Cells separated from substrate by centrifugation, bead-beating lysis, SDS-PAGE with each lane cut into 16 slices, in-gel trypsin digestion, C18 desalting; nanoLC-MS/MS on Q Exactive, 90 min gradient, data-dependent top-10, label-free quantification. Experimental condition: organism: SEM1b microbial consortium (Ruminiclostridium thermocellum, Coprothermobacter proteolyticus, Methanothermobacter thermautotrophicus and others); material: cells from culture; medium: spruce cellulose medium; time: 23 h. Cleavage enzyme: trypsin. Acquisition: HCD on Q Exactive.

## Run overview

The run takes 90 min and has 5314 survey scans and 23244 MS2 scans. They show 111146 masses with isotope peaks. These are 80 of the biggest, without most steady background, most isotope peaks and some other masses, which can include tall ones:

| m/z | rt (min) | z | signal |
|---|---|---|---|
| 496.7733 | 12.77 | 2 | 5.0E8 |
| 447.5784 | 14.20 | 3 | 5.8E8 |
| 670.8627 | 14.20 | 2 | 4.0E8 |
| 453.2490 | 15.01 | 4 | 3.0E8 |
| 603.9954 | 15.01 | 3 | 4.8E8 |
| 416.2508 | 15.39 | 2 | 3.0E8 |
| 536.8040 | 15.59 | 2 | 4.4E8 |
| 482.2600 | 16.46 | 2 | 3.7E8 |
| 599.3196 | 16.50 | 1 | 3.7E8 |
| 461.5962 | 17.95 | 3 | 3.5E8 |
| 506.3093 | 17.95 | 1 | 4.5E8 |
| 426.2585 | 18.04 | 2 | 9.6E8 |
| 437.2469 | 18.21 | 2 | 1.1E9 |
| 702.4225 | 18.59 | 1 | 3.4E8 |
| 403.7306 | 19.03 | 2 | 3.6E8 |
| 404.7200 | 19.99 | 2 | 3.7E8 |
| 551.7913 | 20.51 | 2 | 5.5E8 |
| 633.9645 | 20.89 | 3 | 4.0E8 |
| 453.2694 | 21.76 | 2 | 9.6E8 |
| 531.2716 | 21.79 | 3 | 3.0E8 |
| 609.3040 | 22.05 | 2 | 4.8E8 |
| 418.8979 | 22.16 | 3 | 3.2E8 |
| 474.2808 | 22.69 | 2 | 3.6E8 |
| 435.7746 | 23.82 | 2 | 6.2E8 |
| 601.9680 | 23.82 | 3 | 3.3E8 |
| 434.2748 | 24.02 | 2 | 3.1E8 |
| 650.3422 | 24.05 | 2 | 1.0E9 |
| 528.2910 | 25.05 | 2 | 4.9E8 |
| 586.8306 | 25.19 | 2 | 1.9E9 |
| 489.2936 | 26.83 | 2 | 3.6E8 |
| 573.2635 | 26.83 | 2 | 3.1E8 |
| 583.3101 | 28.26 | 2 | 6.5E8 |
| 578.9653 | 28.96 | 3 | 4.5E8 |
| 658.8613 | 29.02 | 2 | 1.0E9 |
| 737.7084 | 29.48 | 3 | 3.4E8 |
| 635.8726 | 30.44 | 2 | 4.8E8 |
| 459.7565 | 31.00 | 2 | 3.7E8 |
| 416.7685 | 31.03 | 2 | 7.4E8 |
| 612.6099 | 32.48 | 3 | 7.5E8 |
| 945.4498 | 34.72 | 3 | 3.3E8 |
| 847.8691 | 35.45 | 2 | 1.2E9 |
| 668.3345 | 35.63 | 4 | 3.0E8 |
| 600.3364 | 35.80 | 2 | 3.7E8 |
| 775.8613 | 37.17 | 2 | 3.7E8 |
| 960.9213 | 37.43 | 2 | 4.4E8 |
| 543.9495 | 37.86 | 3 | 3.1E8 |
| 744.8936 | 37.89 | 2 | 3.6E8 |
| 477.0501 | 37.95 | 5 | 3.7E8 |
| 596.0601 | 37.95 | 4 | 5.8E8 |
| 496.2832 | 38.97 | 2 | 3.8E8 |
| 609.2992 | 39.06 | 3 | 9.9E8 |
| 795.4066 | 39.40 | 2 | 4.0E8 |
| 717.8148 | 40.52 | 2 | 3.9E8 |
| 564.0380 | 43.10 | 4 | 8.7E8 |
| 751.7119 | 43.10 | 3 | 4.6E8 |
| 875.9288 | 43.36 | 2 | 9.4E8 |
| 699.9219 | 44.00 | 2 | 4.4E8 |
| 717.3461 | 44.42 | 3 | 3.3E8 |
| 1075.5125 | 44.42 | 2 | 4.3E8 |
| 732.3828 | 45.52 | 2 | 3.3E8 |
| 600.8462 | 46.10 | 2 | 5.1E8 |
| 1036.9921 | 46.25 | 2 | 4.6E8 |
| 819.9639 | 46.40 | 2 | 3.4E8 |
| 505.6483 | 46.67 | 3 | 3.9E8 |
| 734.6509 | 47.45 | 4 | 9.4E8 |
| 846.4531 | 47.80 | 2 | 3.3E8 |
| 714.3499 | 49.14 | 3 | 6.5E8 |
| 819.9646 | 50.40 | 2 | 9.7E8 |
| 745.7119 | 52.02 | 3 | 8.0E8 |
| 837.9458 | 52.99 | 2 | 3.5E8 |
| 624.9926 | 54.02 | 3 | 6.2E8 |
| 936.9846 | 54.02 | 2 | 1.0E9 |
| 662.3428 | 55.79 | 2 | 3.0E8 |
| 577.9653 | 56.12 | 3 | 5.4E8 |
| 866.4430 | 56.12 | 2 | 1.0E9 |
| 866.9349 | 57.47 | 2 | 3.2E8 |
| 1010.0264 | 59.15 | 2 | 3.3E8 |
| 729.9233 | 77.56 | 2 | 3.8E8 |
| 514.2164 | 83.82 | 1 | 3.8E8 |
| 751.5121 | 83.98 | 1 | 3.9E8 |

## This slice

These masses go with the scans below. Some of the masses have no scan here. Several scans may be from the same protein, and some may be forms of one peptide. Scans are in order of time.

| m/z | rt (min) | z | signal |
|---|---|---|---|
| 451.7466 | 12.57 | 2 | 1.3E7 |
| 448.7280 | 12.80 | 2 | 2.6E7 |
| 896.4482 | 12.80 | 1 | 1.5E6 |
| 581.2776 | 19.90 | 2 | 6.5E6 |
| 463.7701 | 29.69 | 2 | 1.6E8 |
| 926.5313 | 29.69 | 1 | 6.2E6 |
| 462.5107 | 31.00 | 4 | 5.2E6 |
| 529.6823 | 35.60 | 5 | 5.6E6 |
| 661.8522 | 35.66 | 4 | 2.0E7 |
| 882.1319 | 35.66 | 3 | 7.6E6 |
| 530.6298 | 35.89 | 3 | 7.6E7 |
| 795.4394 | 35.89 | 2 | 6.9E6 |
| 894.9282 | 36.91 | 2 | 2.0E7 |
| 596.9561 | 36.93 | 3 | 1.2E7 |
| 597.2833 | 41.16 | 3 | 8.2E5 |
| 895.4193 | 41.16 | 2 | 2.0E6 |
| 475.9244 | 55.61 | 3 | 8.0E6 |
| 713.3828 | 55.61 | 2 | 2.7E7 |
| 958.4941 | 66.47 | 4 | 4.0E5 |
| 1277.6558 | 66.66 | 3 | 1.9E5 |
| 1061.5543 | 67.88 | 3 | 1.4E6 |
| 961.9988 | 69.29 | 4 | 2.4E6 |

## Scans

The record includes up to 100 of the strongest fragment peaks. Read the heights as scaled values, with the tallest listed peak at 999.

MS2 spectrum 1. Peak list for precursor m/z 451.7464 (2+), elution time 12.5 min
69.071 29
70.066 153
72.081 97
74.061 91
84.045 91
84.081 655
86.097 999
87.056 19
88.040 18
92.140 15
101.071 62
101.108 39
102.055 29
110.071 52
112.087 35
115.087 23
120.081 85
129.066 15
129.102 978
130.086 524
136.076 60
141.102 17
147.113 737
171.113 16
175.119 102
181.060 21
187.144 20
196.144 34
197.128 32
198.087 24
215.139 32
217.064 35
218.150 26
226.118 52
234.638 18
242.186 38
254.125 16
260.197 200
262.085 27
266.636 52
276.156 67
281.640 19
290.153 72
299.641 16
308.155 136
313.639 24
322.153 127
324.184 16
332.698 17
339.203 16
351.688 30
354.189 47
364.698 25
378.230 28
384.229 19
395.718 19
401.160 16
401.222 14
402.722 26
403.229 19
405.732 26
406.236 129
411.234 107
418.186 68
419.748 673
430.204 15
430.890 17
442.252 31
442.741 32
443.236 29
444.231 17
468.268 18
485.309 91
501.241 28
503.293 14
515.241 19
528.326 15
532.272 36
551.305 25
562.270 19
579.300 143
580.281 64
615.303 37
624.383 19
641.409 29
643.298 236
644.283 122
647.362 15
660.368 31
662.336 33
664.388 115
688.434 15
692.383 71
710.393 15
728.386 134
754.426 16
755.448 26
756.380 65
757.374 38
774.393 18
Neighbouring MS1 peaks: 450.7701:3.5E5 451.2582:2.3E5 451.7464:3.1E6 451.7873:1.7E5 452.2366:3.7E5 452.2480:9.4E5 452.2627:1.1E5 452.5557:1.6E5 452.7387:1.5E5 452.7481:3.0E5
Fragment ions: 70.066 = Imm-P, 84.045 = Imm-Q-NH3, 84.081 = Imm-K-NH3, 86.097 = Imm-L/I, 87.056 = Imm-N, 101.071 = Imm-Q, 101.108 = Imm-K, 112.087 = Imm-R-NH3, 129.102 = y1-H2O+, 130.086 = y1-NH3+, 147.113 = y1+, 198.087 = b2-CH4SO+, 242.186 = y2-H2O+, 260.197 = y2+, 262.085 = b2+, 313.639 = b5-NH3++, 322.153 = b5++, 339.203 = internal PQI, 354.189 = b3-CH4SO+, 378.230 = y6++, 401.160 = b3-NH3+, 418.186 = b3+, 419.748 = precursor-CH4SO++, 442.741 = precursor-H2O++, 443.236 = precursor-NH3++, 485.309 = y4+, 515.241 = b4+, 579.300 = b5-CH4SO+, 615.303 = a5+, 624.383 = y5-NH3+, 641.409 = y5+, 643.298 = b5+, 692.383 = b6-CH4SO+, 728.386 = a6+, 755.448 = y6+, 756.380 = b6+
Sequence: M[Oxidation]NRPQIK - secure, 99%
Protein: 4-aminobutyrate aminotransferase (COPRO5265_1072, B5Y9D6, Coprothermobacter proteolyticus)

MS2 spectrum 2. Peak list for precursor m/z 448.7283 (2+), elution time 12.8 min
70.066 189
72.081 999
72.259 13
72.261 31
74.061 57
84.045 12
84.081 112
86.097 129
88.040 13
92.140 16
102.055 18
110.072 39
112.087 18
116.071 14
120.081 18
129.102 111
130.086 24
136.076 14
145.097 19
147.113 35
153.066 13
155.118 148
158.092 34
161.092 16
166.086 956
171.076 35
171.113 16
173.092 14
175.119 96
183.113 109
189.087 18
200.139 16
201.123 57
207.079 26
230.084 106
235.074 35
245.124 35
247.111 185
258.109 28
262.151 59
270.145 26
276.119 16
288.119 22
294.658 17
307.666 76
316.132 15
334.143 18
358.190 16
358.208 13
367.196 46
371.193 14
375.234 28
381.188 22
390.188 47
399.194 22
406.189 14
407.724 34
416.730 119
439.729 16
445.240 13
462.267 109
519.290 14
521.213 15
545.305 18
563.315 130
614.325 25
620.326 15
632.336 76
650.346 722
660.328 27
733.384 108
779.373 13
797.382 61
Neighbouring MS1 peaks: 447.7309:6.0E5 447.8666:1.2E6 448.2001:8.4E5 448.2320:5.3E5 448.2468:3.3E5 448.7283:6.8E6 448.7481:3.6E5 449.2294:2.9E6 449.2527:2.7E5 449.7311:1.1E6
Fragment ions: 72.081 = Imm-V, 74.061 = Imm-T, 86.097 = Imm-L/I, 112.087 = Imm-R-NH3, 158.092 = y1-NH3+, 161.092 = internal ST-CO, 171.076 = internal ST-H2O, 175.119 = y1+, 183.113 = b2-CH4SO+, 189.087 = internal ST, 201.123 = internal SL, 207.079 = internal M[Oxidation]S-CO, 235.074 = internal M[Oxidation]S, 245.124 = y2-NH3+, 247.111 = b2+, 258.109 = internal STS-H2O, 262.151 = y2+, 270.145 = b3-CH4SO+, 276.119 = internal STS, 316.132 = b3-H2O+, 334.143 = b3+, 358.208 = y3-NH3+, 367.196 = y7-CH4SO++, 371.193 = b4-CH4SO+, 375.234 = y3+, 390.188 = y7-H2O++, 399.194 = y7++, 416.730 = precursor-CH4SO++, 445.240 = y4-NH3+, 462.267 = y4+, 545.305 = y5-H2O+, 563.315 = y5+, 632.336 = y6-H2O+, 650.346 = y6+, 733.384 = y7-CH4SO+, 779.373 = y7-H2O+, 797.382 = y7+
Sequence: VM[Oxidation]STSLSR - secure, 99%
Protein: 4-aminobutyrate aminotransferase (COPRO5265_1072, B5Y9D6, Coprothermobacter proteolyticus)

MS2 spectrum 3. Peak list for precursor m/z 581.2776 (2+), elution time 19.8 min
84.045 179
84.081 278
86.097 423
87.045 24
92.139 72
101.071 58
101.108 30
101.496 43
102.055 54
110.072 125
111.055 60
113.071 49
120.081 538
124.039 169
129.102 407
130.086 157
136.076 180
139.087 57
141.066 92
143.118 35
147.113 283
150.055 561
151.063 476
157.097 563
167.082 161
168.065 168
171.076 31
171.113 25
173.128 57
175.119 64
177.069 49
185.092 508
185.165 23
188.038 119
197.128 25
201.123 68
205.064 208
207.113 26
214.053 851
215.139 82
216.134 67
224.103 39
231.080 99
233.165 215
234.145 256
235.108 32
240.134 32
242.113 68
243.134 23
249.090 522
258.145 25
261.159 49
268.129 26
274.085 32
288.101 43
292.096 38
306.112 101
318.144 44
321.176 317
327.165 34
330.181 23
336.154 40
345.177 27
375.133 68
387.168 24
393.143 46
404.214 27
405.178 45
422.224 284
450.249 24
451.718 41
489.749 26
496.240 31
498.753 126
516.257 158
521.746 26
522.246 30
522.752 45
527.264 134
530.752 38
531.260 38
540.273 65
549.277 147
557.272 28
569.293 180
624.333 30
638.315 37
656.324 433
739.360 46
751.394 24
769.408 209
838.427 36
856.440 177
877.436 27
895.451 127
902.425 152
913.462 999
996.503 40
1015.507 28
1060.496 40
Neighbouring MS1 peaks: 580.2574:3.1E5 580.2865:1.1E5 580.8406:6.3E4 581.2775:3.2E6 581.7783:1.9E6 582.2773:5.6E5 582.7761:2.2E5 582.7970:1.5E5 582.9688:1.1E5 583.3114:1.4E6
Fragment ions: 84.081 = Imm-K-NH3, 86.097 = Imm-L/I, 101.108 = Imm-K, 120.081 = Imm-F, 129.102 = y1-H2O+, 130.086 = y1-NH3+, 147.113 = y1+, 173.128 = internal SL-CO, 177.069 = internal M[Oxidation]G-CO, 185.092 = b2-CH4SO+, 201.123 = internal SL, 205.064 = internal M[Oxidation]G, 207.113 = internal SF-CO, 216.134 = y2-H2O+, 231.080 = b2-H2O+, 234.145 = y2+, 235.108 = internal SF, 240.134 = internal GSL-H2O, 242.113 = b3-CH4SO+, 249.090 = b2+, 258.145 = internal GSL, 274.085 = internal M[Oxidation]GS-H2O, 288.101 = b3-H2O+, 292.096 = internal M[Oxidation]GS, 306.112 = b3+, 318.144 = internal SFT-H2O, 321.176 = y3+, 336.154 = internal SFT, 345.177 = internal GSLS, 375.133 = b4-H2O+, 393.143 = b4+, 404.214 = y4-H2O+, 405.178 = internal M[Oxidation]GSL, 422.224 = y4+, 498.753 = y10-CH4SO++, 521.746 = y10-H2O++, 522.246 = y10-H2O++ 13C, 530.752 = y10++, 549.277 = precursor-CH4SO++, 569.293 = y5+, 638.315 = y6-H2O+, 656.324 = y6+, 751.394 = y7-H2O+, 769.408 = y7+, 838.427 = y8-H2O+, 856.440 = y8+, 895.451 = y9-H2O+, 913.462 = y9+, 996.503 = y10-CH4SO+, 1060.496 = y10+
Sequence: TM[Oxidation]GSLSFTSSK - secure, 99%
Protein: 4-aminobutyrate aminotransferase (COPRO5265_1072, B5Y9D6, Coprothermobacter proteolyticus)

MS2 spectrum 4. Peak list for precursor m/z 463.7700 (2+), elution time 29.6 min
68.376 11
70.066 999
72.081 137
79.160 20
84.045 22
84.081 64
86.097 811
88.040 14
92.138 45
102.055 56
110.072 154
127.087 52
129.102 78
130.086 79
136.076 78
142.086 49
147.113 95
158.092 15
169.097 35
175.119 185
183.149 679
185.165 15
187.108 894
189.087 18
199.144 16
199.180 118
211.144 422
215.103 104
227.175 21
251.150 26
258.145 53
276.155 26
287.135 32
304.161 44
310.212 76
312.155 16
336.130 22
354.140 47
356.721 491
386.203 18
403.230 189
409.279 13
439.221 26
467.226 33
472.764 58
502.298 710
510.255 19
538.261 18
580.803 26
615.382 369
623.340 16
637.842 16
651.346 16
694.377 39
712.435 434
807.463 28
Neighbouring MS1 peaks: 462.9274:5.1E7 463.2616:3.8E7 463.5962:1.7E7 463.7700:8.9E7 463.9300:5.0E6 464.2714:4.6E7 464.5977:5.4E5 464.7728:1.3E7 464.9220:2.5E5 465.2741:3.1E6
Fragment ions: 70.066 = Imm-P, 72.081 = Imm-V, 84.045 = Imm-E-H2O, 86.097 = Imm-L/I, 88.040 = a1+, 102.055 = Imm-E, 158.092 = y1-NH3+, 175.119 = y1+, 183.149 = internal PL-CO, 187.108 = a2+, 199.144 = internal VV, 211.144 = internal PL, 215.103 = b2+, 287.135 = y2-NH3+, 304.161 = y2+, 310.212 = internal VPL, 312.155 = b3+, 356.721 = y6++, 386.203 = y3-NH3+, 403.230 = y3+, 409.279 = internal VPLV, 502.298 = y4+, 615.382 = y5+, 712.435 = y6+
Sequence: DVPLVVER - secure, 99%
Protein: 4-aminobutyrate aminotransferase (COPRO5265_1072, B5Y9D6, Coprothermobacter proteolyticus)
Apparently also in the isolation window: LLSEHLALAYEK (3+, m/z 462.93): 147.113 = y1+, 227.175 = b2+, 276.155 = y2+, 439.221 = y3+, 510.255 = y4+, 623.340 = y5+, 694.377 = y6+, 807.463 = y7+

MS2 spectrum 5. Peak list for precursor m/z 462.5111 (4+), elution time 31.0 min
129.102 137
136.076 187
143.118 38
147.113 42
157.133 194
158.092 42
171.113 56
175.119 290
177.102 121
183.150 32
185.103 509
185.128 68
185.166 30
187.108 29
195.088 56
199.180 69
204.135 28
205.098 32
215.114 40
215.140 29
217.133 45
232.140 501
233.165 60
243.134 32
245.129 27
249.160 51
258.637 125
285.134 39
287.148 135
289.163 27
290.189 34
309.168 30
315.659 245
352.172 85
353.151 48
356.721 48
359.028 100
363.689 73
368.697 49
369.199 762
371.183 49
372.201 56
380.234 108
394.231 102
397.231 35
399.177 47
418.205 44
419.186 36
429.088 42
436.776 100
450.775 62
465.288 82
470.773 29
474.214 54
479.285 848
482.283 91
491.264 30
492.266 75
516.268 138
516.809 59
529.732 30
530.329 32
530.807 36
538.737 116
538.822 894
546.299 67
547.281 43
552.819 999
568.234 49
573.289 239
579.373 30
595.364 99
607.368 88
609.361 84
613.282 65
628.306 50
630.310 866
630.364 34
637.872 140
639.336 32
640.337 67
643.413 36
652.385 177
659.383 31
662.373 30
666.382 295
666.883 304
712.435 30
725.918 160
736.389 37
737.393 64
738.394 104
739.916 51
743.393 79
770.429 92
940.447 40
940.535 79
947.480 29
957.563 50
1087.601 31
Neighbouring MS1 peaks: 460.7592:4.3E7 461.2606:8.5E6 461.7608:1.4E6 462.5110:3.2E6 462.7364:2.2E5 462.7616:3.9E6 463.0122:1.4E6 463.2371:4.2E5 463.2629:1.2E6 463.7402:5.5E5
Fragment ions: 136.076 = Imm-Y, 143.118 = internal IG-CO, 158.092 = y1-NH3+, 171.113 = internal IG, 175.119 = y1+, 177.102 = internal GF-CO, 185.103 = y3++, 195.088 = internal HG, 205.098 = internal GF, 215.114 = y2-NH3+, 232.140 = y2+, 258.637 = y4++, 285.134 = internal FH, 287.148 = y5++, 315.659 = y6++, 352.172 = y3-NH3+, 363.689 = y7-NH3++, 369.199 = y3+, 372.201 = y7++, 394.231 = b6++, 397.231 = b3-NH3+, 399.177 = internal GGFH, 450.775 = b7++, 470.773 = b8-NH3++, 479.285 = b8++, 516.268 = y4+, 552.819 = b9++, 573.289 = y5+, 607.368 = b5-NH3+, 609.361 = b10++, 613.282 = y6-NH3+, 630.310 = y6+, 637.872 = b11++, 666.382 = b12++, 666.883 = b12++ 13C, 739.916 = b13++, 743.393 = y7+, 770.429 = b6-NH3+, 940.535 = b8-NH3+, 947.480 = y9+, 957.563 = b8+, 1087.601 = b9-NH3+
Sequence: TRRPLYIGFLGGFHGR - secure, 99%
Protein: 4-aminobutyrate aminotransferase (COPRO5265_1072, B5Y9D6, Coprothermobacter proteolyticus)

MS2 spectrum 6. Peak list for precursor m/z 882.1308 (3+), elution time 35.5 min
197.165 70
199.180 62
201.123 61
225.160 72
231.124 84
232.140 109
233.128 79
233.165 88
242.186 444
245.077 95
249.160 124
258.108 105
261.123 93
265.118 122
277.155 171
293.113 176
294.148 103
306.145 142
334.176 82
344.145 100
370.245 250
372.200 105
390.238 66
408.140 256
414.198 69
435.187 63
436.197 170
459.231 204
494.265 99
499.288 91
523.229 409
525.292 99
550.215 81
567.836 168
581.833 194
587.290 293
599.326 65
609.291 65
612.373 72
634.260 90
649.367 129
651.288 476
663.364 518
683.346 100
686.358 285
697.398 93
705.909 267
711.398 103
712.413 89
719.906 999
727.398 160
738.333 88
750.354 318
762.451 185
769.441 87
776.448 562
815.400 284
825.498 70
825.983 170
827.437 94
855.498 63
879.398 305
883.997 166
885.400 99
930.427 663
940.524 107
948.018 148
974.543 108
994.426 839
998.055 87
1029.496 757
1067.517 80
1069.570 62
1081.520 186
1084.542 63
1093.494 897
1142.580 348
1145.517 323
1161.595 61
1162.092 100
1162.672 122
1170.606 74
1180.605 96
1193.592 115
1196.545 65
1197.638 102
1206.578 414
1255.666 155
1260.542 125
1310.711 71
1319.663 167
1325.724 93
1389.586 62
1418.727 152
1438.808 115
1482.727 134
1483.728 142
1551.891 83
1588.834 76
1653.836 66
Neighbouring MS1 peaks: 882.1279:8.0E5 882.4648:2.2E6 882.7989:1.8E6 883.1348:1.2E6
Fragment ions: 225.160 = b2-NH3+, 232.140 = y2+, 242.186 = b2+, 245.077 = internal DE, 249.160 = internal IY-CO, 258.108 = internal QE, 277.155 = internal IY, 334.176 = internal GIY, 344.145 = internal VDE, 370.245 = b3+, 372.200 = y4-CH4SO+, 390.238 = internal IYL, 436.197 = y4+, 459.231 = y5-CH4SO+, 499.288 = b4+, 523.229 = y5+, 525.292 = b9++, 581.833 = b10++, 587.290 = y6-CH4SO+, 612.373 = b5+, 634.260 = y6-NH3+, 651.288 = y6+, 663.364 = b11++, 686.358 = y7-CH4SO+, 711.398 = b12-NH3++, 719.906 = b12++, 727.398 = b6+, 750.354 = y7+, 776.448 = b13++, 815.400 = y8-CH4SO+, 825.983 = b14++, 855.498 = b7+, 879.398 = y8+, 930.427 = y9-CH4SO+, 948.018 = b16++, 974.543 = b8-H2O+, 994.426 = y9+, 1029.496 = y10-CH4SO+, 1093.494 = y10+, 1142.580 = y11-CH4SO+, 1193.592 = y21-NH3++, 1206.578 = y11+, 1255.666 = y12-CH4SO+, 1319.663 = y12+, 1325.724 = b11+, 1418.727 = y13-CH4SO+, 1438.808 = b12+, 1482.727 = y13+, 1483.728 = y13+ 13C, 1551.891 = b13+, 1588.834 = y15-CH4SO+
Sequence: LKQELDKHGIYLIVDEVQSGM[Oxidation]GR - secure, 99%
Protein: 4-aminobutyrate aminotransferase (COPRO5265_1072, B5Y9D6, Coprothermobacter proteolyticus)

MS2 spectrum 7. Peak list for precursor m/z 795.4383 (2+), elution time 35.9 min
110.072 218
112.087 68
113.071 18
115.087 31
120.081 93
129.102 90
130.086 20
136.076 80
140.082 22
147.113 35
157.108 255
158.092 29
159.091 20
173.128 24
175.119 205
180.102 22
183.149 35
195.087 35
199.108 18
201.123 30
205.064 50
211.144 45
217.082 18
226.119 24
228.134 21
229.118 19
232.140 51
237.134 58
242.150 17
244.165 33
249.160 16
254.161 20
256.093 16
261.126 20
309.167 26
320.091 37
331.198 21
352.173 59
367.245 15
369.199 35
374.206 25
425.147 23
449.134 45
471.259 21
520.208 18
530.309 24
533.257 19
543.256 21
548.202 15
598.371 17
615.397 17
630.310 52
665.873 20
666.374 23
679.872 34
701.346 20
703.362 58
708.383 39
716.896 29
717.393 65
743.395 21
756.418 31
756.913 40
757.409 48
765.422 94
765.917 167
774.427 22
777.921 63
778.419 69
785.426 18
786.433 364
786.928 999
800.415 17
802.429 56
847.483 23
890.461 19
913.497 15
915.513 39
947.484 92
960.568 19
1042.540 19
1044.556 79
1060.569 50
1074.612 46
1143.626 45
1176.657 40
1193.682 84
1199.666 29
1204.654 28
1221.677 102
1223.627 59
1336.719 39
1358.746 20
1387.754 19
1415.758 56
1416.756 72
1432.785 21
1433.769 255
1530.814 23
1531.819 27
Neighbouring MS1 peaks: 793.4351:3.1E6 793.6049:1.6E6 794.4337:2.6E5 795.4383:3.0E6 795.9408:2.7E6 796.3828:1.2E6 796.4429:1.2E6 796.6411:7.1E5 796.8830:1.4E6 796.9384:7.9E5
Relative to scan 5, this peptide measures about 257.15 Da lighter. The peaks in common include scan 5's y1+, y2+, y3+, y6+, y7+ and y9+.
Fragment ions: 110.072 = Imm-H, 112.087 = Imm-R-NH3, 120.081 = Imm-F, 136.076 = Imm-Y, 157.108 = y1-H2O+, 158.092 = y1-NH3+, 175.119 = y1+, 183.149 = internal PL-CO, 195.087 = internal HG, 211.144 = internal PL, 228.134 = internal LGG, 232.140 = y2+, 237.134 = b2-NH3+, 254.161 = b2+, 352.173 = y3-NH3+, 367.245 = b3+, 369.199 = y3+, 374.206 = internal PLY, 530.309 = b4+, 630.310 = y6+, 679.872 = b12++, 708.383 = b13++, 717.393 = y13++, 743.395 = y7+, 786.433 = precursor-H2O++, 786.928 = precursor-NH3++, 847.483 = b7+, 890.461 = y8+, 947.484 = y9+, 960.568 = b8+, 1060.569 = y10+, 1074.612 = b10+, 1193.682 = a11+, 1204.654 = b11-NH3+, 1221.677 = b11+, 1223.627 = y11+, 1336.719 = y12+, 1358.746 = b12+, 1387.754 = a13+, 1415.758 = b13+, 1416.756 = b13+ 13C, 1433.769 = y13+
Sequence: RPLYIGFLGGFHGR - secure, 99%
Protein: 4-aminobutyrate aminotransferase (COPRO5265_1072, B5Y9D6, Coprothermobacter proteolyticus)

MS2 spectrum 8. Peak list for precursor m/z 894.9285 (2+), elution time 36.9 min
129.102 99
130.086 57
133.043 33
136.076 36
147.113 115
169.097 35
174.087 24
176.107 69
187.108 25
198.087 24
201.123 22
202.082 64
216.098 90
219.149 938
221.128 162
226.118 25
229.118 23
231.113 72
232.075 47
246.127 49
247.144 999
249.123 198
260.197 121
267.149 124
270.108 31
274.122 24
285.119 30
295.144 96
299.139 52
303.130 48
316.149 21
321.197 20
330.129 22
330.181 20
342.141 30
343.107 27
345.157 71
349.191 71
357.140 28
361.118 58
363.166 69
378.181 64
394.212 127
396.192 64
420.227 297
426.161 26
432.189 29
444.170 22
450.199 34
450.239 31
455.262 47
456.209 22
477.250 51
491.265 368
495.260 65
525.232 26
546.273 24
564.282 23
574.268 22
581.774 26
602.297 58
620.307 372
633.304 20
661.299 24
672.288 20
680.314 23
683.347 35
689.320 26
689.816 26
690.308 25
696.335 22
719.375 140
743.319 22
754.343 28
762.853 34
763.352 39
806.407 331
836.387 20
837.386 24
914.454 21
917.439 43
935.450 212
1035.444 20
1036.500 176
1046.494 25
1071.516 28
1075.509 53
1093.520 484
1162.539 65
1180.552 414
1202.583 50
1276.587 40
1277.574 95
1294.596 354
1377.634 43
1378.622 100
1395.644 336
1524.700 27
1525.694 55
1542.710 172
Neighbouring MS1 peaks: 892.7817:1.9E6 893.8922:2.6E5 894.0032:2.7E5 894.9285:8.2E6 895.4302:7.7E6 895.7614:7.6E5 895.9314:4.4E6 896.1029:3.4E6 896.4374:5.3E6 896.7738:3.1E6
Fragment ions: 129.102 = y1-H2O+, 130.086 = y1-NH3+, 133.043 = Imm-C(cam), 147.113 = y1+, 169.097 = internal SV-H2O, 174.087 = internal NS-CO, 187.108 = internal SV, 198.087 = internal TN-H2O, 201.123 = internal VE-CO, 202.082 = internal NS, 216.098 = internal TN, 219.149 = a2+, 221.128 = internal FT-CO, 229.118 = internal VE, 231.113 = internal FT-H2O, 232.075 = internal AC[Carbamidomethyl], 246.127 = internal C[Carbamidomethyl]I-CO, 247.144 = b2+, 249.123 = internal FT, 260.197 = y2+, 267.149 = internal FF-CO, 274.122 = internal C[Carbamidomethyl]I, 285.119 = internal TNS-H2O, 295.144 = internal FF, 303.130 = internal TNS, 316.149 = internal ESV, 343.107 = internal EAC[Carbamidomethyl]-H2O, 345.157 = internal AC[Carbamidomethyl]I, 361.118 = internal EAC[Carbamidomethyl], 363.166 = internal FTN, 378.181 = internal FFT-H2O, 394.212 = b3+, 396.192 = internal FFT, 420.227 = y3+, 450.199 = internal FTNS, 477.250 = b4-H2O+, 491.265 = y4+, 495.260 = b4+, 581.774 = y11-H2O++, 602.297 = y5-H2O+, 620.307 = y5+, 689.320 = y13-H2O++, 689.816 = y13-NH3++, 696.335 = b6+, 719.375 = y6+, 762.853 = y14-H2O++, 763.352 = y14-NH3++, 806.407 = y7+, 836.387 = b8-H2O+, 917.439 = y8-H2O+, 935.450 = y8+, 1036.500 = y9+, 1075.509 = y10-H2O+, 1093.520 = y10+, 1162.539 = y11-H2O+, 1180.552 = y11+, 1276.587 = y12-H2O+, 1277.574 = y12-NH3+, 1294.596 = y12+, 1377.634 = y13-H2O+, 1378.622 = y13-NH3+, 1395.644 = y13+, 1524.700 = y14-H2O+, 1525.694 = y14-NH3+, 1542.710 = y14+
Sequence: VFFTNSGTESVEAC[Carbamidomethyl]IK - secure, 99%
Protein: 4-aminobutyrate aminotransferase (COPRO5265_1072, B5Y9D6, Coprothermobacter proteolyticus)

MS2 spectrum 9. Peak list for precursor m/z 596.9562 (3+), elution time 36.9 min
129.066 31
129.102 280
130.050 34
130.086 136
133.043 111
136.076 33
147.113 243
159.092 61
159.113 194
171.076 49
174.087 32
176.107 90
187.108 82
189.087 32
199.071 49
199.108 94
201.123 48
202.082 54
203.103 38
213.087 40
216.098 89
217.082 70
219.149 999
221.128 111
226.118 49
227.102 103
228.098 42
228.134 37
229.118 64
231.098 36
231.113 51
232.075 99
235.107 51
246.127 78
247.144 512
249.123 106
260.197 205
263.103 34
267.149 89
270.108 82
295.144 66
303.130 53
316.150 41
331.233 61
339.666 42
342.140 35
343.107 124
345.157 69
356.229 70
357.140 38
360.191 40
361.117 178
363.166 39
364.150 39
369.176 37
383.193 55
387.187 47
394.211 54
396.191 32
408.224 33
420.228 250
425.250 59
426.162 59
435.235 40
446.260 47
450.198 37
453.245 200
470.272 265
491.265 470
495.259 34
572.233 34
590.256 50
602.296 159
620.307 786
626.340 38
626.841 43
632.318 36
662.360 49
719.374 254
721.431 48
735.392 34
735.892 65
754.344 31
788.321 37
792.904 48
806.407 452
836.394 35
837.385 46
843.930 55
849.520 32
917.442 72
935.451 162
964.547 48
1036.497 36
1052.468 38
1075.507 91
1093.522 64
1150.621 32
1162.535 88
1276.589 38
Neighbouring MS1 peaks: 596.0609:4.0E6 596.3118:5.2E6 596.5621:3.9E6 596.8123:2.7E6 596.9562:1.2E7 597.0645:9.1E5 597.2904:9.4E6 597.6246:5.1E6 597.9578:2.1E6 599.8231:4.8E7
The same neutral mass as scan 8, at another charge and at about the same time. Recurring here: scan 8's y3+, y4+, y5+, y6+, y7+, y8+, y9+ and y10+.
Fragment ions: 129.102 = y1-H2O+, 130.086 = y1-NH3+, 133.043 = Imm-C(cam), 147.113 = y1+, 159.113 = internal SV-CO, 174.087 = internal NS-CO, 187.108 = internal SV, 189.087 = internal ES-CO, 199.071 = internal ES-H2O, 201.123 = internal VE-CO, 202.082 = internal NS, 203.103 = internal TE-CO, 213.087 = internal TE-H2O, 216.098 = internal TN, 217.082 = internal ES, 219.149 = a2+, 221.128 = internal FT-CO, 229.118 = internal VE, 231.098 = internal TE, 231.113 = internal FT-H2O, 232.075 = internal AC[Carbamidomethyl], 247.144 = b2+, 249.123 = internal FT, 260.197 = y2+, 267.149 = internal FF-CO, 295.144 = internal FF, 303.130 = internal TNS, 316.150 = internal ESV, 343.107 = internal EAC[Carbamidomethyl]-H2O, 345.157 = internal AC[Carbamidomethyl]I, 360.191 = y6++, 361.117 = internal EAC[Carbamidomethyl], 363.166 = internal FTN, 387.187 = internal SVEA, 394.211 = b3+, 396.191 = internal FFT, 420.228 = y3+, 450.198 = internal FTNS, 491.265 = y4+, 495.259 = b4+, 602.296 = y5-H2O+, 620.307 = y5+, 719.374 = y6+, 806.407 = y7+, 836.394 = b8-H2O+, 837.385 = b8-NH3+, 917.442 = y8-H2O+, 935.451 = y8+, 1036.497 = y9+, 1052.468 = b10-H2O+, 1075.507 = y10-H2O+, 1093.522 = y10+, 1162.535 = y11-H2O+, 1276.589 = y12-H2O+
Sequence: VFFTNSGTESVEAC[Carbamidomethyl]IK - secure, 99%
Protein: 4-aminobutyrate aminotransferase (COPRO5265_1072, B5Y9D6, Coprothermobacter proteolyticus)

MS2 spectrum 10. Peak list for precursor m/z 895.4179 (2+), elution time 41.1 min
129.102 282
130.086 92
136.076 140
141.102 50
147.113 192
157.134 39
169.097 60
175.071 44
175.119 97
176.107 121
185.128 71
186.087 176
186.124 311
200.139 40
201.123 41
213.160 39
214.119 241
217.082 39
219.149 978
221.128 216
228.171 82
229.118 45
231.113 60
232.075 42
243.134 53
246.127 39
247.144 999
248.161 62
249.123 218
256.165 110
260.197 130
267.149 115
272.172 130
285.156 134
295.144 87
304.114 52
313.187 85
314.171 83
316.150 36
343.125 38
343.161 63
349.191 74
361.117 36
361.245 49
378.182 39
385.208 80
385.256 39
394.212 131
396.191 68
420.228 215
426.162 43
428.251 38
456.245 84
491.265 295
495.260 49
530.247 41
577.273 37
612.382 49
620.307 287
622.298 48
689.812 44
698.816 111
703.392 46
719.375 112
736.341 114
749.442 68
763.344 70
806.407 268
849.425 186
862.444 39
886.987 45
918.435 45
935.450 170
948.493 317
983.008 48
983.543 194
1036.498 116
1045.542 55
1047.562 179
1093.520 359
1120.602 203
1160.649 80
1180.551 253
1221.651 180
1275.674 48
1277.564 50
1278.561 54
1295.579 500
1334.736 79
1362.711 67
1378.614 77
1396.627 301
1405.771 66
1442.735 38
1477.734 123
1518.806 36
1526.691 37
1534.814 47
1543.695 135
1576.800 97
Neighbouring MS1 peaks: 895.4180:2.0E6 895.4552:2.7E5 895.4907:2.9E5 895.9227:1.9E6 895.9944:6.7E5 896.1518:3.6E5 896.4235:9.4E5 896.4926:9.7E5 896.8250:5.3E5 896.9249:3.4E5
Compared with scan 9, the neutral mass is about 0.97 Da heavier. Recurring here: scan 9's y3+, y4+, y5+, y6+, y7+, y8+, y9+ and y10+.
Fragment ions: 129.102 = y1-H2O+, 130.086 = y1-NH3+, 147.113 = y1+, 201.123 = internal VE-CO, 217.082 = internal TN[Deamidated], 219.149 = a2+, 221.128 = internal FT-CO, 229.118 = internal VE, 231.113 = internal FT-H2O, 232.075 = internal AC[Carbamidomethyl], 247.144 = b2+, 249.123 = internal FT, 260.197 = y2+, 267.149 = internal FF-CO, 295.144 = internal FF, 304.114 = internal TN[Deamidated]S, 316.150 = internal ESV, 361.117 = internal EAC[Carbamidomethyl], 378.182 = internal FFT-H2O, 394.212 = b3+, 396.191 = internal FFT, 420.228 = y3+, 491.265 = y4+, 495.260 = b4+, 620.307 = y5+, 689.812 = y13-H2O++, 698.816 = y13++, 719.375 = y6+, 763.344 = y14-H2O++, 806.407 = y7+, 935.450 = y8+, 1036.498 = y9+, 1093.520 = y10+, 1180.551 = y11+, 1277.564 = y12-H2O+, 1278.561 = y12-NH3+, 1295.579 = y12+, 1378.614 = y13-H2O+, 1396.627 = y13+, 1543.695 = y14+
Sequence: VFFTN[Deamidated]SGTESVEAC[Carbamidomethyl]IK - secure, 99%
Protein: 4-aminobutyrate aminotransferase (COPRO5265_1072, B5Y9D6, Coprothermobacter proteolyticus)

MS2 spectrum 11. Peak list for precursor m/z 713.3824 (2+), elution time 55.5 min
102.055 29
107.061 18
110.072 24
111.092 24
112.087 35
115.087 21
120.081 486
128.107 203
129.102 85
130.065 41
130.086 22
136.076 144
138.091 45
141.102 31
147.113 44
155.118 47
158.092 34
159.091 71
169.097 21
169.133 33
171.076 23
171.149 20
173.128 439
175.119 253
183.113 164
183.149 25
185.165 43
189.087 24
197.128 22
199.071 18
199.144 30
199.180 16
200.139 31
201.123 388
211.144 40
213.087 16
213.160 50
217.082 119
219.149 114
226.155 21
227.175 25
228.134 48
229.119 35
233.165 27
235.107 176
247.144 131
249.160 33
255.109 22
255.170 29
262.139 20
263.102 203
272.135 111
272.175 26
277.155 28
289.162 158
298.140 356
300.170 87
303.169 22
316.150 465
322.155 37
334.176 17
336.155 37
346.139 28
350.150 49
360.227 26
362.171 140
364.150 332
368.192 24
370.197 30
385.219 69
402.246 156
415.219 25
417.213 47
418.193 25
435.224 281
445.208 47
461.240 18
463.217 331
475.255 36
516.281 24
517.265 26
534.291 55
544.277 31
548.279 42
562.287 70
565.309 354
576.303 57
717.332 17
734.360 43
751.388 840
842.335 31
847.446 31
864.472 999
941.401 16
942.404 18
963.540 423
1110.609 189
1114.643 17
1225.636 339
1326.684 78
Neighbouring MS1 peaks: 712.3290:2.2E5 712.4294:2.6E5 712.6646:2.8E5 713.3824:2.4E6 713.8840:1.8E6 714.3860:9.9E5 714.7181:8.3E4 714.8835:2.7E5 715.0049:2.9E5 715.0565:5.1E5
Fragment ions: 112.087 = Imm-R-NH3, 120.081 = Imm-F, 136.076 = Imm-Y, 158.092 = y1-NH3+, 159.091 = Imm-W, 173.128 = a2+, 175.119 = y1+, 183.113 = b2-H2O+, 185.165 = internal VI-CO, 189.087 = internal TD-CO, 199.071 = internal TD-H2O, 200.139 = internal LN-CO, 201.123 = b2+, 213.160 = internal VI, 217.082 = internal TD, 219.149 = internal FV-CO, 228.134 = internal LN, 235.107 = internal DF-CO, 247.144 = internal FV, 249.160 = internal YL-CO, 263.102 = internal DF, 272.135 = y2-NH3+, 272.175 = internal IW-CO, 277.155 = internal YL, 289.162 = y2+, 298.140 = b3-H2O+, 300.170 = internal IW, 316.150 = b3+, 322.155 = internal WY-CO, 346.139 = internal TDF-H2O, 350.150 = internal WY, 360.227 = internal FVI, 362.171 = internal DFV, 364.150 = internal TDF, 385.219 = y3-NH3+, 402.246 = y3+, 435.224 = a4+, 445.208 = b4-H2O+, 463.217 = b4+, 475.255 = internal DFVI, 534.291 = a5+, 544.277 = b5-H2O+, 548.279 = y4-NH3+, 562.287 = b5+, 565.309 = y4+, 734.360 = y5-NH3+, 751.388 = y5+, 847.446 = y6-NH3+, 864.472 = y6+, 963.540 = y7+, 1110.609 = y8+, 1225.636 = y9+, 1326.684 = y10+
Sequence: VTDFVIWYLNR - secure, 99%
Protein: 4-aminobutyrate aminotransferase (COPRO5265_1072, B5Y9D6, Coprothermobacter proteolyticus)

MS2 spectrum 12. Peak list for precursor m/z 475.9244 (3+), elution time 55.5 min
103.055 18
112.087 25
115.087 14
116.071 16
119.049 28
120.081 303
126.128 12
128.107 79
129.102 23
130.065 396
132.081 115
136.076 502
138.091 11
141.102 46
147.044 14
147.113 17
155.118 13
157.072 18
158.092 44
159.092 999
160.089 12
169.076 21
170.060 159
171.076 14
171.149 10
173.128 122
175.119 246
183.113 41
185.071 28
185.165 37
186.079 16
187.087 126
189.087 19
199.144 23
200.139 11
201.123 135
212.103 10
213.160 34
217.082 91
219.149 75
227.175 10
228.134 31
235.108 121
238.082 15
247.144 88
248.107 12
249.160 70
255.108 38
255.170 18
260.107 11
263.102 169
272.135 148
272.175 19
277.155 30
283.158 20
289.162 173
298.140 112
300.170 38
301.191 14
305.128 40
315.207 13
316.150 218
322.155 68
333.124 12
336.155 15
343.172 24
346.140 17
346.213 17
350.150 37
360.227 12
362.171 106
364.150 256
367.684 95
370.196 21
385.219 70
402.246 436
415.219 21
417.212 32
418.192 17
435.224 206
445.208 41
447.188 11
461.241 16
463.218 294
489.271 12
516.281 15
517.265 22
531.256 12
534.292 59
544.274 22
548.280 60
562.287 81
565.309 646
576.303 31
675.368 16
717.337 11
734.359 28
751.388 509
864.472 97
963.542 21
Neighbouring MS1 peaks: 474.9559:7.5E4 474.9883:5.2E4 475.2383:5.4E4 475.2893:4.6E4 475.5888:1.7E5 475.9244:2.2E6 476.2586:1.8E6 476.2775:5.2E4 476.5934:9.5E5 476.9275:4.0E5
The same neutral mass as scan 11, at another charge and at about the same time. Shared peaks include scan 11's b5+, y1+, y2+, y3+, y4+, y5+, y6+ and y7+.
Fragment ions: 112.087 = Imm-R-NH3, 120.081 = Imm-F, 136.076 = Imm-Y, 158.092 = y1-NH3+, 159.092 = Imm-W, 173.128 = a2+, 175.119 = y1+, 183.113 = b2-H2O+, 185.165 = internal VI-CO, 189.087 = internal TD-CO, 200.139 = internal LN-CO, 201.123 = b2+, 213.160 = internal VI, 217.082 = internal TD, 219.149 = internal FV-CO, 228.134 = internal LN, 235.108 = internal DF-CO, 247.144 = internal FV, 249.160 = internal YL-CO, 263.102 = internal DF, 272.135 = y2-NH3+, 272.175 = internal IW-CO, 277.155 = internal YL, 283.158 = y4++, 289.162 = y2+, 298.140 = b3-H2O+, 300.170 = internal IW, 316.150 = b3+, 322.155 = internal WY-CO, 346.140 = internal TDF-H2O, 350.150 = internal WY, 360.227 = internal FVI, 362.171 = internal DFV, 364.150 = internal TDF, 367.684 = y5-NH3++, 385.219 = y3-NH3+, 402.246 = y3+, 435.224 = a4+, 445.208 = b4-H2O+, 463.218 = b4+, 534.292 = a5+, 544.274 = b5-H2O+, 548.280 = y4-NH3+, 562.287 = b5+, 565.309 = y4+, 675.368 = b6+, 734.359 = y5-NH3+, 751.388 = y5+, 864.472 = y6+, 963.542 = y7+
Sequence: VTDFVIWYLNR - secure, 99%
Protein: 4-aminobutyrate aminotransferase (COPRO5265_1072, B5Y9D6, Coprothermobacter proteolyticus)

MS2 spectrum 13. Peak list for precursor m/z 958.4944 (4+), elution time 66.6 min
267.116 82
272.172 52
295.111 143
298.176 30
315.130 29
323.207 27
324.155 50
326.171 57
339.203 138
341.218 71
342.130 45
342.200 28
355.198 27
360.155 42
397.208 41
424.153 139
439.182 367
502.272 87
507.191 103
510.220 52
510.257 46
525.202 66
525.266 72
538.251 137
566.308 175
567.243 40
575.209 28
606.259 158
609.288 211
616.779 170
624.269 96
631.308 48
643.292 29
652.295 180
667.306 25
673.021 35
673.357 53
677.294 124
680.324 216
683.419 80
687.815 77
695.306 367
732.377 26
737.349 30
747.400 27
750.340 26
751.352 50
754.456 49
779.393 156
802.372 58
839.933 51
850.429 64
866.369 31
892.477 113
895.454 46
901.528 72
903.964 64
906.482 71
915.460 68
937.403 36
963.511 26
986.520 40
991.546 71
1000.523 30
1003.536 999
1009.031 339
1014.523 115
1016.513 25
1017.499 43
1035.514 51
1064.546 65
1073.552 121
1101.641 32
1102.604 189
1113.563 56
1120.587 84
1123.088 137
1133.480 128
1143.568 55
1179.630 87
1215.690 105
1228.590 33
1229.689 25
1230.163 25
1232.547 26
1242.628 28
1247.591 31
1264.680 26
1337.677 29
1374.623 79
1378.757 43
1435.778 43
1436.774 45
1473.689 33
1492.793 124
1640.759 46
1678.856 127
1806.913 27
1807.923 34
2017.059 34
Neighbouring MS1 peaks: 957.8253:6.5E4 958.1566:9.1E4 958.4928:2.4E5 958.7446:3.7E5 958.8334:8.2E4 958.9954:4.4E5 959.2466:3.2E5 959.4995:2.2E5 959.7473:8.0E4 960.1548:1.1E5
Fragment ions: 267.116 = a2+, 272.172 = y2+, 295.111 = b2+, 315.130 = internal QGE, 323.207 = internal PPK, 324.155 = internal PPE, 326.171 = internal VEP, 339.203 = internal PIQ, 341.218 = internal VAAV, 342.130 = internal PED, 342.200 = internal LVE, 360.155 = b3-CH4SO+, 424.153 = b3+, 439.182 = internal PPED, 502.272 = y8++, 507.191 = b4-H2O+, 525.202 = b4+, 525.266 = internal PIQGE, 538.251 = internal PPEDV, 566.308 = y4+, 606.259 = b5-H2O+, 609.288 = internal PPEDVA, 624.269 = b5+, 631.308 = b6-CH4SO+, 673.021 = y18+++, 673.357 = y18+++ 13C, 677.294 = b6-H2O+, 695.306 = b6+, 839.933 = y15++, 895.454 = y16-NH3++, 903.964 = y16++, 906.482 = y7+, 1000.523 = y18-NH3++, 1003.536 = y8+, 1009.031 = y18++, 1064.546 = y19-H2O++, 1073.552 = y19++, 1102.604 = y9+, 1123.088 = y20++, 1133.480 = b10+, 1179.630 = y21++, 1215.690 = y10+, 1232.547 = b11+, 1264.680 = y23++, 1374.623 = b13+, 1378.757 = y11+, 1435.778 = y12+, 1436.774 = y12+ 13C, 1473.689 = b14+, 1492.793 = y13+, 1678.856 = y15+, 1806.913 = y16+, 1807.923 = y16+ 13C, 2017.059 = y18+
Sequence: M[Oxidation]FETVAPPEDVAAVLVEPIQGEGGYIVPPKDFFPR - secure, 99%
Protein: 4-aminobutyrate aminotransferase (COPRO5265_1072, B5Y9D6, Coprothermobacter proteolyticus)

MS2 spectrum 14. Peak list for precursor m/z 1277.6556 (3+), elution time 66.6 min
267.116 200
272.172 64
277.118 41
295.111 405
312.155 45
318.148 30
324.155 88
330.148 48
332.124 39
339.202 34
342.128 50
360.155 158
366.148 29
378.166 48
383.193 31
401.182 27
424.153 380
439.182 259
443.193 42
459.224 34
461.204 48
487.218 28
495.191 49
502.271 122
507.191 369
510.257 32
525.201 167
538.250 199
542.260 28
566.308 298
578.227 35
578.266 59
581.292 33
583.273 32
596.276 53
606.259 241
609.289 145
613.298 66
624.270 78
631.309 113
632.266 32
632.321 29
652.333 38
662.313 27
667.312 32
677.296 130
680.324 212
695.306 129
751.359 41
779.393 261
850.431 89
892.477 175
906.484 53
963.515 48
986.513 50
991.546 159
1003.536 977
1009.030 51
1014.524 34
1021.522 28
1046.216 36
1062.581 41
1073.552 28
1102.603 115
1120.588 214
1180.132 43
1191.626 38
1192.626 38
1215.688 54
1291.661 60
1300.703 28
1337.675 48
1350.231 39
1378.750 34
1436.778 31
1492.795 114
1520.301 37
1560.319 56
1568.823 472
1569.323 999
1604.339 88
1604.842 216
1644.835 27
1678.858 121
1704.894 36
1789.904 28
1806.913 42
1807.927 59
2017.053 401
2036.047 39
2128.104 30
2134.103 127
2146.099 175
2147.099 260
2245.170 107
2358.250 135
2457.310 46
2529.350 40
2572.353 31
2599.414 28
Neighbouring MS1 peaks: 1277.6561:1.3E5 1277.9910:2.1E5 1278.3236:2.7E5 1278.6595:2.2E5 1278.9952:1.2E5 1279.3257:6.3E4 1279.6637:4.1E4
The same neutral mass as scan 13, at another charge and at about the same time. Recurring here: scan 13's y10+, y11+, y13+, y15+, y16+, y18+, y18++ and y19++.
Fragment ions: 267.116 = a2+, 272.172 = y2+, 277.118 = internal FE, 295.111 = b2+, 324.155 = internal PPE, 339.202 = internal PIQ, 342.128 = internal PED, 360.155 = b3-CH4SO+, 378.166 = internal FET, 424.153 = b3+, 439.182 = internal PPED, 461.204 = b4-CH4SO+, 502.271 = y8++, 507.191 = b4-H2O+, 525.201 = b4+, 538.250 = internal PPEDV, 566.308 = y4+, 583.273 = internal PEDVAA, 596.276 = a5+, 606.259 = b5-H2O+, 609.289 = internal PPEDVA, 624.270 = b5+, 631.309 = b6-CH4SO+, 667.312 = a6+, 677.296 = b6-H2O+, 695.306 = b6+, 906.484 = y7+, 986.513 = y8-NH3+, 1003.536 = y8+, 1009.030 = y18++, 1073.552 = y19++, 1102.603 = y9+, 1215.688 = y10+, 1378.750 = y11+, 1492.795 = y13+, 1520.301 = y28++, 1560.319 = y29-NH3++, 1568.823 = y29++, 1569.323 = y29++ 13C, 1604.339 = y30++, 1604.842 = y30++ 13C, 1678.858 = y15+, 1789.904 = y16-NH3+, 1806.913 = y16+, 1807.927 = y16+ 13C, 2017.053 = y18+, 2128.104 = y19-H2O+, 2146.099 = y19+, 2147.099 = y19+ 13C, 2245.170 = y20+, 2358.250 = y21+, 2457.310 = y22+
Sequence: M[Oxidation]FETVAPPEDVAAVLVEPIQGEGGYIVPPKDFFPR - secure, 99%
Protein: 4-aminobutyrate aminotransferase (COPRO5265_1072, B5Y9D6, Coprothermobacter proteolyticus)

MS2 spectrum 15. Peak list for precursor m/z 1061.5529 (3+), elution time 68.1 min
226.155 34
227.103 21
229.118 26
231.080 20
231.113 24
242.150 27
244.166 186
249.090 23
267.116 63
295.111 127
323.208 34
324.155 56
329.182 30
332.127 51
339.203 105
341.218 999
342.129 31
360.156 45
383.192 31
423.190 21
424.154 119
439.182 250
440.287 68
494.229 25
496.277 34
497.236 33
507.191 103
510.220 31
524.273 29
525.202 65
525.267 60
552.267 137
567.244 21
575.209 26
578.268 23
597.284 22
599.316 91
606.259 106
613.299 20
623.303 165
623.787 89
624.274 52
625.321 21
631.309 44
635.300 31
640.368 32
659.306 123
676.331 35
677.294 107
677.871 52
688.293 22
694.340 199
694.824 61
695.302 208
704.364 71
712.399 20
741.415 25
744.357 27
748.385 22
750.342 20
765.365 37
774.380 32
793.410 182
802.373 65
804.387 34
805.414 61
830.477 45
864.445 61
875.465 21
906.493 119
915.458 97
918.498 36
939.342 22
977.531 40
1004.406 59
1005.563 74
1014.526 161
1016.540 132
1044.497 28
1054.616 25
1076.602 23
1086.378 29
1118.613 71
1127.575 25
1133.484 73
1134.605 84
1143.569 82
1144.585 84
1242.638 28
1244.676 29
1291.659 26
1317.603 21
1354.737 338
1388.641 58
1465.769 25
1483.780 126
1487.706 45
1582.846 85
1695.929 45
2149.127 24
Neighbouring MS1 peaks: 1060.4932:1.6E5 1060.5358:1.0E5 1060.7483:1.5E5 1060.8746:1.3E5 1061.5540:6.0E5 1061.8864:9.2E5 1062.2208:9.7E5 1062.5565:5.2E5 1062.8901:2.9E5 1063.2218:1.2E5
Fragment ions: 226.155 = y2-H2O+, 227.103 = internal PE, 229.118 = internal D[Methyl]V, 231.113 = b2-CH4SO+, 242.150 = internal IQ, 244.166 = y2+, 267.116 = a2+, 295.111 = b2+, 323.208 = y3-H2O+, 324.155 = internal PPE, 339.203 = internal PIQ, 341.218 = y3+, 360.156 = b3-CH4SO+, 424.154 = b3+, 440.287 = y4+, 507.191 = b4-H2O+, 525.202 = b4+, 525.267 = internal PIQGE, 552.267 = internal PPED[Methyl]V, 597.284 = internal PED[Methyl]VAA, 606.259 = b5-H2O+, 623.303 = internal PPED[Methyl]VA, 624.274 = b5+, 631.309 = b6-CH4SO+, 677.294 = b6-H2O+, 677.871 = y13++, 695.302 = b6+, 830.477 = y8+, 1016.540 = y10+, 1127.575 = y11-NH3+, 1244.676 = y24++, 1317.603 = b12+, 1354.737 = y13+, 1388.641 = b13+, 1465.769 = y14-H2O+, 1483.780 = y14+, 1487.706 = b14+, 1582.846 = y15+, 1695.929 = y16+
Sequence: M[Oxidation]FETVAPPED[Methyl]VAAVLVEPIQGEGGYIVPPK - outside chance, 30%; M[Oxidation]FETVAPPE[Methyl]DVAAVLVEPIQGEGGYIVPPK - outside chance, 15%
These differ only in where the modification sits.
Protein: 4-aminobutyrate aminotransferase (COPRO5265_1072, B5Y9D6, Coprothermobacter proteolyticus), if the peptide is right

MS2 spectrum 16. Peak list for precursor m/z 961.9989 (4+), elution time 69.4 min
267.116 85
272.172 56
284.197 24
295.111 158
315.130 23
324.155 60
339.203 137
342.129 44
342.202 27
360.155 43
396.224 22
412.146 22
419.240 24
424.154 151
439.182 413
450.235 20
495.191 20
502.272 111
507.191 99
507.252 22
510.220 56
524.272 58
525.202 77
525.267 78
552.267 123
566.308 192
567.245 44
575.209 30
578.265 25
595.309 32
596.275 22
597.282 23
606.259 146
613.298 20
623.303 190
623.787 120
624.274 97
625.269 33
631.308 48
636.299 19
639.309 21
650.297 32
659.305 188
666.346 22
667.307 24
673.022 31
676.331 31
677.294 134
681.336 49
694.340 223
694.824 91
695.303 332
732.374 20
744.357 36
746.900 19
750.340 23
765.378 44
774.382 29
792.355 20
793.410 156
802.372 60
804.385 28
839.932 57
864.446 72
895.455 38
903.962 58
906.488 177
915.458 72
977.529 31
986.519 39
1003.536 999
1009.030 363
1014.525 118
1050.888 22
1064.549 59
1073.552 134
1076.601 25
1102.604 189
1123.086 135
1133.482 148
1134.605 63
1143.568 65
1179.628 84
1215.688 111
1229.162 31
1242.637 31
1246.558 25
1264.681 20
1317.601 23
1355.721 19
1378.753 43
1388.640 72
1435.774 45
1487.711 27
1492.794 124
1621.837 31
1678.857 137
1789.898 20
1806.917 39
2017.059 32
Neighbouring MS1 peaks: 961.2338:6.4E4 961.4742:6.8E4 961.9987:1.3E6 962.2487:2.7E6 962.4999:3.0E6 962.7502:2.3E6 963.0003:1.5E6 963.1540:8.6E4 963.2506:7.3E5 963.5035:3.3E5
Fragment ions: no ion series assigned
Sequence: none found

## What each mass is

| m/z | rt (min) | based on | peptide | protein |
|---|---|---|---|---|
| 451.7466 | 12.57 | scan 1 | M[Oxidation]NRPQIK | 4-aminobutyrate aminotransferase (B5Y9D6) |
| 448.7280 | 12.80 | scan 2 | VM[Oxidation]STSLSR | 4-aminobutyrate aminotransferase (B5Y9D6) |
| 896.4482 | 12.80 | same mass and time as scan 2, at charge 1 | VM[Oxidation]STSLSR | 4-aminobutyrate aminotransferase (B5Y9D6) |
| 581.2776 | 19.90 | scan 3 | TM[Oxidation]GSLSFTSSK | 4-aminobutyrate aminotransferase (B5Y9D6) |
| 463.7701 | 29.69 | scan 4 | DVPLVVER | 4-aminobutyrate aminotransferase (B5Y9D6) |
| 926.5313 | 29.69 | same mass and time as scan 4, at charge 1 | DVPLVVER | 4-aminobutyrate aminotransferase (B5Y9D6) |
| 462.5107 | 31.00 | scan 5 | TRRPLYIGFLGGFHGR | 4-aminobutyrate aminotransferase (B5Y9D6) |
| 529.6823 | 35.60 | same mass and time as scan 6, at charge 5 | LKQELDKHGIYLIVDEVQSGM[Oxidation]GR | 4-aminobutyrate aminotransferase (B5Y9D6) |
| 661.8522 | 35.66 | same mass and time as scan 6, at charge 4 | LKQELDKHGIYLIVDEVQSGM[Oxidation]GR | 4-aminobutyrate aminotransferase (B5Y9D6) |
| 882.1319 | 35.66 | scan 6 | LKQELDKHGIYLIVDEVQSGM[Oxidation]GR | 4-aminobutyrate aminotransferase (B5Y9D6) |
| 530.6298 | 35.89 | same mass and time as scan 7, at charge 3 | RPLYIGFLGGFHGR | 4-aminobutyrate aminotransferase (B5Y9D6) |
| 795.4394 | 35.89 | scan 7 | RPLYIGFLGGFHGR | 4-aminobutyrate aminotransferase (B5Y9D6) |
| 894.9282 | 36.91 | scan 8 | VFFTNSGTESVEAC[Carbamidomethyl]IK | 4-aminobutyrate aminotransferase (B5Y9D6) |
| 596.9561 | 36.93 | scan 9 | VFFTNSGTESVEAC[Carbamidomethyl]IK | 4-aminobutyrate aminotransferase (B5Y9D6) |
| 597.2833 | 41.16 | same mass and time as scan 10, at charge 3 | VFFTN[Deamidated]SGTESVEAC[Carbamidomethyl]IK | 4-aminobutyrate aminotransferase (B5Y9D6) |
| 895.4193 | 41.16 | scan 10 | VFFTN[Deamidated]SGTESVEAC[Carbamidomethyl]IK | 4-aminobutyrate aminotransferase (B5Y9D6) |
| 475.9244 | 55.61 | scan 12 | VTDFVIWYLNR | 4-aminobutyrate aminotransferase (B5Y9D6) |
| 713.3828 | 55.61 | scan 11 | VTDFVIWYLNR | 4-aminobutyrate aminotransferase (B5Y9D6) |
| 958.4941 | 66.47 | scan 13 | M[Oxidation]FETVAPPEDVAAVLVEPIQGEGGYIVPPKDFFPR | 4-aminobutyrate aminotransferase (B5Y9D6) |
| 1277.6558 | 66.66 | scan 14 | M[Oxidation]FETVAPPEDVAAVLVEPIQGEGGYIVPPKDFFPR | 4-aminobutyrate aminotransferase (B5Y9D6) |
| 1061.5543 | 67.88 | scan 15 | M[Oxidation]FETVAPPED[Methyl]VAAVLVEPIQGEGGYIVPPK (only a guess) | 4-aminobutyrate aminotransferase (B5Y9D6), if the peptide is right |
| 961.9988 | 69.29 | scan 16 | unassigned | - |

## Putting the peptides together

- Scans 1, 2, 3, 4, 5, 6, 7, 8, 9, 10, 11, 12, 13 and 14: 10 peptides of 4-aminobutyrate aminotransferase (COPRO5265_1072, B5Y9D6, Coprothermobacter proteolyticus). These scans cover residues 1-7, 25-40, 116-131, 137-163 and 197-265 of its 440 residues. Scan 15 may belong here too.